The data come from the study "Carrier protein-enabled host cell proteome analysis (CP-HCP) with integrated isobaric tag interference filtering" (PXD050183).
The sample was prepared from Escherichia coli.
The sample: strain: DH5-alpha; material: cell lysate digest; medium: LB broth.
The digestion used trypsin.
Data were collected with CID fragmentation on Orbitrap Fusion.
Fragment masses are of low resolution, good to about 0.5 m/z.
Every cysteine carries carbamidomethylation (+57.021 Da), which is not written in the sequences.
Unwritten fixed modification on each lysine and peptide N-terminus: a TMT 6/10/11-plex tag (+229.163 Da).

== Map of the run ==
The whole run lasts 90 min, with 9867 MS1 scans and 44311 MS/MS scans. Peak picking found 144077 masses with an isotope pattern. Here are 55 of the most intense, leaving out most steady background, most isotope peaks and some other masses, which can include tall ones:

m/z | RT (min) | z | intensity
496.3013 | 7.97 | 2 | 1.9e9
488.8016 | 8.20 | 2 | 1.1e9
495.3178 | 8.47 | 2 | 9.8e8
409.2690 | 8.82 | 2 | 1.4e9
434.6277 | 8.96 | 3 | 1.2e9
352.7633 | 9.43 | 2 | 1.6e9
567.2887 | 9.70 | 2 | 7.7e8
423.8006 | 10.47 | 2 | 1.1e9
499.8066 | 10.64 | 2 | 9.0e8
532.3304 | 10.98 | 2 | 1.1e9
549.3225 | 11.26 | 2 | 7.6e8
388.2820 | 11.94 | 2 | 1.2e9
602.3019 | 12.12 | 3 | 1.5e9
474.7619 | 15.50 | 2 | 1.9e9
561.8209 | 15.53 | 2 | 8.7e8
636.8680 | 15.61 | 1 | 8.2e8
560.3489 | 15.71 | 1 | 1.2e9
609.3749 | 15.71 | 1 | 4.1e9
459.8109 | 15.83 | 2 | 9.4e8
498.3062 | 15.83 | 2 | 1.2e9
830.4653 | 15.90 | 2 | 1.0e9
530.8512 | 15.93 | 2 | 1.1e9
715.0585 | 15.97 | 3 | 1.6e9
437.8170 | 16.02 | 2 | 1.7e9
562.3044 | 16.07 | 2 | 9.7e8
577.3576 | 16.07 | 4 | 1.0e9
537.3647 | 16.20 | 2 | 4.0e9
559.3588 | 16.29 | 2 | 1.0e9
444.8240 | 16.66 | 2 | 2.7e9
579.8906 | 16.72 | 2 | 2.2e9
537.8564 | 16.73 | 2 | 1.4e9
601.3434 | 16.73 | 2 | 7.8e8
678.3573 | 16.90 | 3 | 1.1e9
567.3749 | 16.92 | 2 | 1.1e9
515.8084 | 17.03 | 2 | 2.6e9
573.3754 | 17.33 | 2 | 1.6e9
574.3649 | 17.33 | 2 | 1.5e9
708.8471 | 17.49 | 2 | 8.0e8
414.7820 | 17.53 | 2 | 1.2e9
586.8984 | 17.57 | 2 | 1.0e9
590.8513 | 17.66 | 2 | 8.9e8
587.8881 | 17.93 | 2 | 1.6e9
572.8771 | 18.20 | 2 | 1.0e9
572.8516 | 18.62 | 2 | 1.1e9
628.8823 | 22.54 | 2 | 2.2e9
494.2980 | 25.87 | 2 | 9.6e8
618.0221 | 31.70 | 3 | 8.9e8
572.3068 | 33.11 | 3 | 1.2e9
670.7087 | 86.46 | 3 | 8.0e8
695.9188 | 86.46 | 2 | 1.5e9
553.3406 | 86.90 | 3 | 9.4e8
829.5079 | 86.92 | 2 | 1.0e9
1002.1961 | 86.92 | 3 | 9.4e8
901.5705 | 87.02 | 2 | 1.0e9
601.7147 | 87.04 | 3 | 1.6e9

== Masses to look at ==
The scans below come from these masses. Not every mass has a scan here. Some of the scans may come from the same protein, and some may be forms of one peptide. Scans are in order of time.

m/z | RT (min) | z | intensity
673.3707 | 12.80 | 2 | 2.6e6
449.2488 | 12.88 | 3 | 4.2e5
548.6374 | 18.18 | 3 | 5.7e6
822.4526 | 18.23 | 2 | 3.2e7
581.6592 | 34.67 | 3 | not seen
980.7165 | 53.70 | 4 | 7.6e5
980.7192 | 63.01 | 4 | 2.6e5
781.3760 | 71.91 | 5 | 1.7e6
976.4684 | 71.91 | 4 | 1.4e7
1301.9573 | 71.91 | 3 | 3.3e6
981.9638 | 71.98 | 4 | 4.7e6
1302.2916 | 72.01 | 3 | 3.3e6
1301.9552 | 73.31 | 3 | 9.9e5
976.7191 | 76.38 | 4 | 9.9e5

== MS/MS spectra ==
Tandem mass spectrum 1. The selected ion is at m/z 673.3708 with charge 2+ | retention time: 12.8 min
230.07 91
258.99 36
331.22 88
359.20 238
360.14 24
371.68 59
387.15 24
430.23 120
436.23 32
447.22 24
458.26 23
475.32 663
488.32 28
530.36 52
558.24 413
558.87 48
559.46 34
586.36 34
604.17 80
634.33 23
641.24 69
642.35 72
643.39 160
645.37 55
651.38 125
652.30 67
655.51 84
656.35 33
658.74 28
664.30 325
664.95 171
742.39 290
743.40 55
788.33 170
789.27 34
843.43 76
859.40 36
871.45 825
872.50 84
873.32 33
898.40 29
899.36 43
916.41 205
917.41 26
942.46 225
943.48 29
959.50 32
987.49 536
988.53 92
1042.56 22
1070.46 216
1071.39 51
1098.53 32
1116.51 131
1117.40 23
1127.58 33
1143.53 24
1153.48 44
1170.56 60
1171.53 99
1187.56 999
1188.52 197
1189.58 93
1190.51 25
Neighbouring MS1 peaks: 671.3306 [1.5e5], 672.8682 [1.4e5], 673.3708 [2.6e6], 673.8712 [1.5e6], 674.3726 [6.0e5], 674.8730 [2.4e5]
Possible sequences:
1. EAQLAEAQTR [secure, 99%]
From: Protein GrpE (grpE, P09372)
Fragment matches: 331.22: a1 | 359.20: b1 | 360.14: b1 M+1 | 387.15: y3-NH3 | 430.23: b2 | 458.26: y4-NH3 | 475.32: y4 | 530.36: a3 | 558.24: b3 | 604.17: y5 | 643.39: a4 | 664.30: precursor-H2O^2 | 742.39: b5 | 743.40: b5 M+1 | 788.33: y7 | 789.27: y7 M+1 | 843.43: a6 | 871.45: b6 | 872.50: b6 M+1 | 898.40: y8-H2O | 899.36: y8-NH3 | 916.41: y8 | 917.41: y8 M+1 | 942.46: b7 | 943.48: b7 M+1 | 987.49: y9 | 988.53: y9 M+1 | 1042.56: a8 | 1070.46: b8 | 1071.39: b8 M+1 | 1143.53: a9 | 1153.48: b9-H2O | 1171.53: b9

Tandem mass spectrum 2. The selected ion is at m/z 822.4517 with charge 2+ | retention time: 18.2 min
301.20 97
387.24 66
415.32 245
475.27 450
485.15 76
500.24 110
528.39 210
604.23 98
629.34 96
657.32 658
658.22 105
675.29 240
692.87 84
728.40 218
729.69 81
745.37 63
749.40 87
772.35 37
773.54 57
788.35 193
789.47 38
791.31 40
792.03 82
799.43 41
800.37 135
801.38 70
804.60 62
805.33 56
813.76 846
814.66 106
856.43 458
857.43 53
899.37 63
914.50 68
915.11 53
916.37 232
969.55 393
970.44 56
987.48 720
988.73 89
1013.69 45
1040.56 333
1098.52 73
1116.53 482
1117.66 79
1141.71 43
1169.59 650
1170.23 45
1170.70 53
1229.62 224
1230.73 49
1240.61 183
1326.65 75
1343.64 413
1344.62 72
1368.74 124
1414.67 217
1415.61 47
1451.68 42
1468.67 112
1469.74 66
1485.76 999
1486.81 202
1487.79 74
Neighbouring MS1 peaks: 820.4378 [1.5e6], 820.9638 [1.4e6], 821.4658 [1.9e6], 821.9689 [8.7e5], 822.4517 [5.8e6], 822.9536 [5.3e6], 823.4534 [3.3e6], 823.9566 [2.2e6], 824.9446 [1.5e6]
Compared with scan 1, the neutral mass is about 298.16 Da heavier. The peaks in common include that scan's y4, y5, y7, y8 and y9. Shifted by that mass: that scan's b1 to 657.32 (b4 here), b2 to 728.40 (b5 here), b3 to 856.43 (b6 here), b5 to 1040.56 (b8 here), b6 to 1169.59 (b9 here).
Possible sequences:
1. ANLEAQLAEAQTR [secure, 99%]
From: Protein GrpE (grpE, P09372)
Fragment matches: 301.20: b1 | 415.32: b2 | 475.27: y4 | 500.24: a3 | 528.39: b3 | 604.23: y5 | 629.34: a4 | 657.32: b4 | 658.22: b4 M+1 | 675.29: y6 | 728.40: b5 | 788.35: y7 | 789.47: y7 M+1 | 813.76: precursor-H2O^2 | 856.43: b6 | 857.43: b6 M+1 | 899.37: y8-NH3 | 916.37: y8 | 969.55: b7 | 987.48: y9 | 1040.56: b8 | 1098.52: y10-H2O | 1116.53: y10 | 1117.66: y10 M+1 | 1169.59: b9 | 1229.62: y11 | 1230.73: y11 M+1 | 1240.61: b10 | 1326.65: y12-NH3 | 1343.64: y12 | 1344.62: y12 M+1 | 1368.74: b11 | 1451.68: b12-H2O | 1469.74: b12

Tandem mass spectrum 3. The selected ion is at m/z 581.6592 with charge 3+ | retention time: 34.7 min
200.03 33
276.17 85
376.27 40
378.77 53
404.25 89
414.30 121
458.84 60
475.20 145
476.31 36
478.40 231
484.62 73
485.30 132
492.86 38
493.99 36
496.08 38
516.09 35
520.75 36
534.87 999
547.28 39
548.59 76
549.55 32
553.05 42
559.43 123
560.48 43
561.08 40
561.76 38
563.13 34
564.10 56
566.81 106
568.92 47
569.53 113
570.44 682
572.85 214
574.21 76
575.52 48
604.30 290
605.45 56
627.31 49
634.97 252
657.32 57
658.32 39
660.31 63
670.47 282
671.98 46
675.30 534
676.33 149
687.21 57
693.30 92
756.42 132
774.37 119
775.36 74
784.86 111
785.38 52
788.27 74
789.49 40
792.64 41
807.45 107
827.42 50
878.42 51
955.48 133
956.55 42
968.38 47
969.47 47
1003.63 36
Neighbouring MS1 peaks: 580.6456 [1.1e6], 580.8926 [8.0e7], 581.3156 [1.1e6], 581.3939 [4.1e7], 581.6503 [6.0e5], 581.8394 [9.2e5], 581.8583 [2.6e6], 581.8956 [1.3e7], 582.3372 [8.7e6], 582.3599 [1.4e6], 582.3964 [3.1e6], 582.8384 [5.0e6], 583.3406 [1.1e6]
Against scan 2, the neutral mass is about 99.07 Da heavier. Recurring here: scan 2's y4, y5 and y6. Shifted by that mass: scan 2's b3 to 627.31 (b4 here), b4 to 756.42 (b5 here), b5 to 827.42 (b6 here), b6 to 955.48 (b7 here).
Possible sequences:
1. VANLEAQLAEAQTR [secure, 99%]
From: Protein GrpE (grpE, P09372)
Fragment matches: 276.17: y2 | 404.25: y3 | 414.30: b6^2 | 458.84: y8^2 | 475.20: y4 | 476.31: y4 M+1 | 478.40: b7^2 | 485.30: y9-H2O^2 | 534.87: b8^2 | 570.44: b9^2 | 604.30: y5 | 605.45: y5 M+1 | 627.31: b4 | 634.97: b10^2 | 657.32: y6-H2O | 670.47: b11^2 | 675.30: y6 | 676.33: y6 M+1 | 756.42: b5 | 784.86: b13^2 | 827.42: b6 | 955.48: b7 | 956.55: b7 M+1 | 969.47: y9-H2O

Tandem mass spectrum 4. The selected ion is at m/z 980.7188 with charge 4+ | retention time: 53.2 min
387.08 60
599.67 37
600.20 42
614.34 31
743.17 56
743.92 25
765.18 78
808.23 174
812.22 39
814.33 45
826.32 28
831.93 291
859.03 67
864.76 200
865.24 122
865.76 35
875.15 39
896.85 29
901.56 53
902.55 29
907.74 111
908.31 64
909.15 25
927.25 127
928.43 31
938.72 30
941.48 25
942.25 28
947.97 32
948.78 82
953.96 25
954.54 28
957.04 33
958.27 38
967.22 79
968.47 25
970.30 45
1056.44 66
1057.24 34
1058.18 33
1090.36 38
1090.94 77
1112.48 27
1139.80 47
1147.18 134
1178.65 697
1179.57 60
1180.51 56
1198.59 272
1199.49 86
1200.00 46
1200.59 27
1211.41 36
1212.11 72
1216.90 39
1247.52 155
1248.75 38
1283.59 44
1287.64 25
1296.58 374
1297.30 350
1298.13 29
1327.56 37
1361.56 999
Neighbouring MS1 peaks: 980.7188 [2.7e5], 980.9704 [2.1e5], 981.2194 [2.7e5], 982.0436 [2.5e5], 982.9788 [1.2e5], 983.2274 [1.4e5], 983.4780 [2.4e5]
Possible sequences:
1. TPEGQAPEEIIM[Oxidation]DQHEEIEAVEPEASAEQVDPR picked at isotope +1 [outside chance, 35%]
2. TPEGQAPEEIIM[Oxidation]DQ[Deamidated]HEEIEAVEPEASAEQVDPR [outside chance, 25%]
3. TPEGQ[Deamidated]APEEIIM[Oxidation]DQHEEIEAVEPEASAEQVDPR [outside chance, 20%]
From: Protein GrpE (grpE, P09372), if the peptide is right
Fragment matches (top candidate): 387.08: y3 | 814.33: y7 | 901.56: y8 | 902.55: y8 M+1 | 954.54: y9-H2O | 1147.18: b18^2 | 1198.59: y11 | 1199.49: y11 M+1 | 1247.52: b20^2 | 1296.58: b21^2 | 1327.56: y12 | 1361.56: b22^2

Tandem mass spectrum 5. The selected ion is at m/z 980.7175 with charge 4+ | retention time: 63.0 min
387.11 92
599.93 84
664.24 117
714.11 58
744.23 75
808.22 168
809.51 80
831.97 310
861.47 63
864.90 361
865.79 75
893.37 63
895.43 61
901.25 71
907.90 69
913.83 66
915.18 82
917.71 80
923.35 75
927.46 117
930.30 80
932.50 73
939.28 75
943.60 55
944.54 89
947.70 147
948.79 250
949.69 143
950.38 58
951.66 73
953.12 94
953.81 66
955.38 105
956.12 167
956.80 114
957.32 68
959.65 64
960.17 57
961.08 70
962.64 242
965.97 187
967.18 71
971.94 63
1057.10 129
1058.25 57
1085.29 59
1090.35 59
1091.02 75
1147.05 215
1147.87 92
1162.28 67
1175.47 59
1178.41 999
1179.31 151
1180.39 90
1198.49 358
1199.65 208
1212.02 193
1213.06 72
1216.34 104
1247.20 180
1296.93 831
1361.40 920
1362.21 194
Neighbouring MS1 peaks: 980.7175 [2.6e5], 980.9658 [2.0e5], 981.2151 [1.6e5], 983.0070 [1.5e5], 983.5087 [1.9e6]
Possible sequences:
1. TPEGQAPEEIIM[Oxidation]DQHEEIEAVEPEASAEQVDPR picked at isotope +1 [uncertain, 45%]
2. TPEGQAPEEIIM[Oxidation]DQ[Deamidated]HEEIEAVEPEASAEQVDPR [outside chance, 15%]
3. TPEGQ[Deamidated]APEEIIM[Oxidation]DQHEEIEAVEPEASAEQVDPR [outside chance, 15%]
From: Protein GrpE (grpE, P09372), if the peptide is right
Fragment matches (top candidate): 387.11: y3 | 599.93: y11^2 | 664.24: y12^2 | 861.47: y16-H2O^2 | 901.25: y8 | 955.38: y9-NH3 or y25-NH3^3 | 1147.05: b18^2 | 1198.49: y11 | 1199.65: y11 M+1 | 1212.02: b19^2 | 1247.20: b20^2 | 1296.93: b21^2 | 1361.40: b22^2

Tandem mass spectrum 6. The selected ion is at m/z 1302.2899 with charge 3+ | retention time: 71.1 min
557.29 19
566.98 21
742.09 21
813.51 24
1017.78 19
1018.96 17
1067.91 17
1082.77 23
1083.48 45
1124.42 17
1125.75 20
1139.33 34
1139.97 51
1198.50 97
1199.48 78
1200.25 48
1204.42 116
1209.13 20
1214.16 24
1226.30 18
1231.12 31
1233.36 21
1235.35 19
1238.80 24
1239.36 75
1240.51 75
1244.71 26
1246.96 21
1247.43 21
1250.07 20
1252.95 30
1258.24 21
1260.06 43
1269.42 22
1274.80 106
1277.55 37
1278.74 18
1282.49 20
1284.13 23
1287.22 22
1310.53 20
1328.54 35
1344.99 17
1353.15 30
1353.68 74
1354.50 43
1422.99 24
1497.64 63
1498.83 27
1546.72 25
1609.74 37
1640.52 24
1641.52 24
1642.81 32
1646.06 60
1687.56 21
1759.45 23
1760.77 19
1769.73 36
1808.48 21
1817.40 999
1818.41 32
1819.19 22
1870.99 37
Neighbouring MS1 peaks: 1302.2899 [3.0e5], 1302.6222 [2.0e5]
Possible sequences:
1. TPEGQAPEEIIMDQ[Deamidated]HEEIEAVEPEASAEQVDPR picked at isotope +1 [uncertain, 60%]
2. TPEGQAPEEIIMDQHEEIEAVEPEASAEQ[Deamidated]VDPR picked at isotope +1 [outside chance, 10%]
3. TPEGQAPEEIIMDQHEEIEAVEPEASAEQVDPR picked at isotope +2 [outside chance, 10%]
4. TPEGQ[Deamidated]APEEIIMDQHEEIEAVEPEASAEQVDPR picked at isotope +1 [outside chance, 5%]
From: Protein GrpE (grpE, P09372)
Fragment matches (top candidate): 557.29: b3 | 813.51: b6 | 1198.50: y11 | 1199.48: y11 M+1 | 1204.42: b19^2 | 1310.53: y12-NH3 | 1353.68: b22^2 | 1609.74: y15-NH3 | 1759.45: b30^2 | 1769.73: b14

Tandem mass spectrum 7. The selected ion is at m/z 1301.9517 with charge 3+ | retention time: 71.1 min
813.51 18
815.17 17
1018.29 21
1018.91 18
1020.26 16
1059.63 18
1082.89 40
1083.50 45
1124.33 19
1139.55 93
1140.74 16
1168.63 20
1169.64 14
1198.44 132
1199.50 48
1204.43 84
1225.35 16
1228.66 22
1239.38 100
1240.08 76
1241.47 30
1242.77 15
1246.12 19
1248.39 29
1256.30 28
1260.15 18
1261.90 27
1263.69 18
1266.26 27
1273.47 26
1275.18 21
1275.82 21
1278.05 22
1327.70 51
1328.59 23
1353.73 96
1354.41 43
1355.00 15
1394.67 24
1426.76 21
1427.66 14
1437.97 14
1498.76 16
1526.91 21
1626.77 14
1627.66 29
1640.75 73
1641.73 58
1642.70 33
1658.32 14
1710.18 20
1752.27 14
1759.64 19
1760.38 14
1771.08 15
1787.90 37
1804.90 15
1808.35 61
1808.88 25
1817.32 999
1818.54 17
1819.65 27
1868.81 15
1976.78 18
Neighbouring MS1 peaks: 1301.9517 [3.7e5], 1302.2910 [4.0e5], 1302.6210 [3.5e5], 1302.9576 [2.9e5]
Possible sequences:
1. TPEGQAPEEIIMDQ[Deamidated]HEEIEAVEPEASAEQVDPR [favoured, 75%]
From: Protein GrpE (grpE, P09372), if the peptide is right
Fragment matches: 1018.29: b16^2 | 1082.89: b17^2 | 1139.55: b18^2 | 1198.44: y11 | 1199.50: y11 M+1 | 1204.43: b19^2 | 1239.38: b20^2 | 1327.70: y12 | 1328.59: y12 M+1 | 1353.73: b22^2 | 1394.67: b11 | 1426.76: y13 | 1427.66: y13 M+1 | 1640.75: b13 | 1641.73: b13 M+1 | 1817.32: b31^2

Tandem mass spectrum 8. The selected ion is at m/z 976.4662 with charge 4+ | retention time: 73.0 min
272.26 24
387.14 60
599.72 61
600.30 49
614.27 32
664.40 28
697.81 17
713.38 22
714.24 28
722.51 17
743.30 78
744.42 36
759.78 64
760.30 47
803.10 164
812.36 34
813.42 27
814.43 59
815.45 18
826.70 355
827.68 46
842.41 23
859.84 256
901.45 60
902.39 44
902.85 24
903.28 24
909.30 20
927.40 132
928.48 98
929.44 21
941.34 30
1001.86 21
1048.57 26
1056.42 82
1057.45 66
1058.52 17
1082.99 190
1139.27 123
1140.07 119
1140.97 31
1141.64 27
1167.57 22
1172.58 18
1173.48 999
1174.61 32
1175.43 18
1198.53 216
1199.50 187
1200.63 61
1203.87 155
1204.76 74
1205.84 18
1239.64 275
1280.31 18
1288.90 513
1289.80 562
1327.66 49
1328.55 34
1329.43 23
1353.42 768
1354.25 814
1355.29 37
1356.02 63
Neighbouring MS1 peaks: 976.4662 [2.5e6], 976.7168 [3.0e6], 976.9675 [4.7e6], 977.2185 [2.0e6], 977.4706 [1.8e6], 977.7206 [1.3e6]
Possible sequences:
1. TPEGQAPEEIIMDQHEEIEAVEPEASAEQVDPR [probable, 90%]
From: Protein GrpE (grpE, P09372)
Fragment matches: 272.26: y2 | 387.14: y3 | 664.40: y12^2 | 743.30: y6 | 744.42: y6 M+1 | 814.43: y7 | 815.45: y7 M+1 | 901.45: y8 | 902.39: y8 M+1 | 1082.99: b17^2 | 1139.27: b18^2 | 1198.53: y11 | 1199.50: y11 M+1 | 1203.87: b19^2 | 1288.90: b21^2 | 1327.66: y12 | 1328.55: y12 M+1 | 1353.42: b22^2

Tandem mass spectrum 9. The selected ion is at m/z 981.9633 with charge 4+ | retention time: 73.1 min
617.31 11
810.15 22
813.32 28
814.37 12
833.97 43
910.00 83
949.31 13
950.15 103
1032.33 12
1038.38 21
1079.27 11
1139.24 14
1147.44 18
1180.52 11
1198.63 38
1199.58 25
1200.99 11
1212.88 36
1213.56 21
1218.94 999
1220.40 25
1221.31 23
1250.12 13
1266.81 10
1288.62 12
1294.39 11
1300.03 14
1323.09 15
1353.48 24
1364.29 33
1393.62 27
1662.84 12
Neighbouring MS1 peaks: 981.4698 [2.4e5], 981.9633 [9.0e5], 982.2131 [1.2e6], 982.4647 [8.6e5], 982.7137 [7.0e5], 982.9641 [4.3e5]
Possible sequences:
1. TPEGQAPEEIIMDQHEEIEAVEPEASAEQVDPR and a sodium ion in place of a proton (+21.982 Da), position not fixed by the fragments [uncertain, 40%]
From: Protein GrpE (grpE, P09372), if the peptide is right
Fragment matches: 813.32: b6 | 910.00: b22^3 or b7 | 1038.38: y27^3 | 1198.63: y11 | 1199.58: y11 M+1 | 1364.29: b22^2

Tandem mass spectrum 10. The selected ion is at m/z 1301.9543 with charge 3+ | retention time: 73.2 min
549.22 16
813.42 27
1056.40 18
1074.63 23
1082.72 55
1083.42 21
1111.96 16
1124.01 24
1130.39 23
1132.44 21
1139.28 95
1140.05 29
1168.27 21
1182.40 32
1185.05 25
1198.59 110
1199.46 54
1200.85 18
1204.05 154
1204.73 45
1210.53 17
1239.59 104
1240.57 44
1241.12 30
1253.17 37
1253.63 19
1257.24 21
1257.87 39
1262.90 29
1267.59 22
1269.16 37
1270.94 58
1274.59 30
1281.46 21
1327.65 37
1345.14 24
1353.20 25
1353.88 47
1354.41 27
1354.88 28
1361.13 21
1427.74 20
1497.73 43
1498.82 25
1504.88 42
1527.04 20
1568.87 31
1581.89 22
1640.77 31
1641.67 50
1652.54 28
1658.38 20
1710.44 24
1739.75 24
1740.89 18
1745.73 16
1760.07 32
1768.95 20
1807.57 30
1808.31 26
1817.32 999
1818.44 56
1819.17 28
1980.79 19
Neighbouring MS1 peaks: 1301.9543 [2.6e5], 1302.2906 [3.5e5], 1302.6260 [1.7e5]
Possible sequences:
1. TPEGQAPEEIIMDQHEEIEAVEPEASAEQ[Deamidated]VDPR [outside chance, 30%]
2. TPEGQAPEEIIMDQ[Deamidated]HEEIEAVEPEASAEQVDPR [outside chance, 30%]
From: Protein GrpE (grpE, P09372), if the peptide is right
Fragment matches (top candidate): 813.42: b6 | 1082.72: b17^2 | 1132.44: y20^2 | 1139.28: b18^2 | 1204.05: b19^2 | 1239.59: b20^2 | 1281.46: b10 | 1353.20: b22^2 | 1427.74: y13 | 1581.89: y28^2 | 1640.77: b13 | 1768.95: b14 | 1817.32: b31^2

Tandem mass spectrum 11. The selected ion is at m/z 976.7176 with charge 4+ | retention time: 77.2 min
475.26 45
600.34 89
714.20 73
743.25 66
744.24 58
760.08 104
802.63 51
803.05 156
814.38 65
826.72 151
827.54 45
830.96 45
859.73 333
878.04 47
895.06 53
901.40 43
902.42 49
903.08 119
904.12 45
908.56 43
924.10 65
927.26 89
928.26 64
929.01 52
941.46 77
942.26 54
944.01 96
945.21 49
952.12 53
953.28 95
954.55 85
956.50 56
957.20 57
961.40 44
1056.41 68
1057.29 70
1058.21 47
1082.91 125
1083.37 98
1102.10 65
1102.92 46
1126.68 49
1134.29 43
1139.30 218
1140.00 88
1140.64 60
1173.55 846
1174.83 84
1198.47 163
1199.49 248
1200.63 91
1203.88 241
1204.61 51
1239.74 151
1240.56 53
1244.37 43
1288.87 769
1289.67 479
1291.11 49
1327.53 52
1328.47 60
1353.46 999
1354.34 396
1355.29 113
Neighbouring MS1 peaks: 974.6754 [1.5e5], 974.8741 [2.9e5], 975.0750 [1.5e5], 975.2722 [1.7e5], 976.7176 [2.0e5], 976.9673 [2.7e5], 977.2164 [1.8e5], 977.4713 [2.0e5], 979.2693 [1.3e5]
Possible sequences:
1. TPEGQAPEEIIMDQ[Deamidated]HEEIEAVEPEASAEQVDPR [outside chance, 25%]
2. TPEGQ[Deamidated]APEEIIMDQHEEIEAVEPEASAEQVDPR [outside chance, 20%]
3. TPEGQAPEEIIMDQHEEIEAVEPEASAEQVDPR picked at isotope +1 [outside chance, 5%]
From: Protein GrpE (grpE, P09372), if the peptide is right
Fragment matches (top candidate): 743.25: y6 | 814.38: y7 | 901.40: y8 | 1082.91: b17^2 | 1139.30: b18^2 | 1198.47: y11 | 1203.88: b19^2 | 1239.74: b20^2 | 1288.87: b21^2 | 1327.53: y12 | 1353.46: b22^2

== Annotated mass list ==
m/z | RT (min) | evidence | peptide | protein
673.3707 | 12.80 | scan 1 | EAQLAEAQTR | grpE
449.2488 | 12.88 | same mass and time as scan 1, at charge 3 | EAQLAEAQTR | grpE
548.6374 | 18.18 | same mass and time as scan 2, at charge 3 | ANLEAQLAEAQTR | grpE
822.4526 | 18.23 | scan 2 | ANLEAQLAEAQTR | grpE
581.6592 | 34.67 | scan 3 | VANLEAQLAEAQTR | grpE
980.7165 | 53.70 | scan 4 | TPEGQAPEEIIM[Oxidation]DQHEEIEAVEPEASAEQVDPR picked at isotope +1 (only a guess) | grpE, if the peptide is right
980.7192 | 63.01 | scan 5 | TPEGQAPEEIIM[Oxidation]DQHEEIEAVEPEASAEQVDPR picked at isotope +1 (only a guess) | grpE, if the peptide is right
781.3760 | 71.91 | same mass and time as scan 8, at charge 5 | TPEGQAPEEIIMDQHEEIEAVEPEASAEQVDPR | grpE
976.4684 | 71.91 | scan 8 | TPEGQAPEEIIMDQHEEIEAVEPEASAEQVDPR | grpE
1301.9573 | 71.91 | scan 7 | TPEGQAPEEIIMDQ[Deamidated]HEEIEAVEPEASAEQVDPR (uncertain) | grpE, if the peptide is right
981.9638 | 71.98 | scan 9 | TPEGQAPEEIIMDQHEEIEAVEPEASAEQVDPR with a sodium ion in place of a proton (+21.982 Da) (unlocalised) (only a guess) | grpE, if the peptide is right
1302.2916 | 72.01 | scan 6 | TPEGQAPEEIIMDQ[Deamidated]HEEIEAVEPEASAEQVDPR picked at isotope +1 (uncertain) | grpE
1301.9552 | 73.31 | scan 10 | TPEGQAPEEIIMDQHEEIEAVEPEASAEQ[Deamidated]VDPR (only a guess) | grpE, if the peptide is right
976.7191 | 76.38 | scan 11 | TPEGQAPEEIIMDQ[Deamidated]HEEIEAVEPEASAEQVDPR (only a guess) | grpE, if the peptide is right

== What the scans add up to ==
- Scans 1, 2, 3, 6 and 8: 4 peptides of Protein GrpE (grpE, P09372). These scans cover residues 8-40 and 44-57 of its 197 residues. Scans 4, 5, 7, 9, 10 and 11 may belong here too.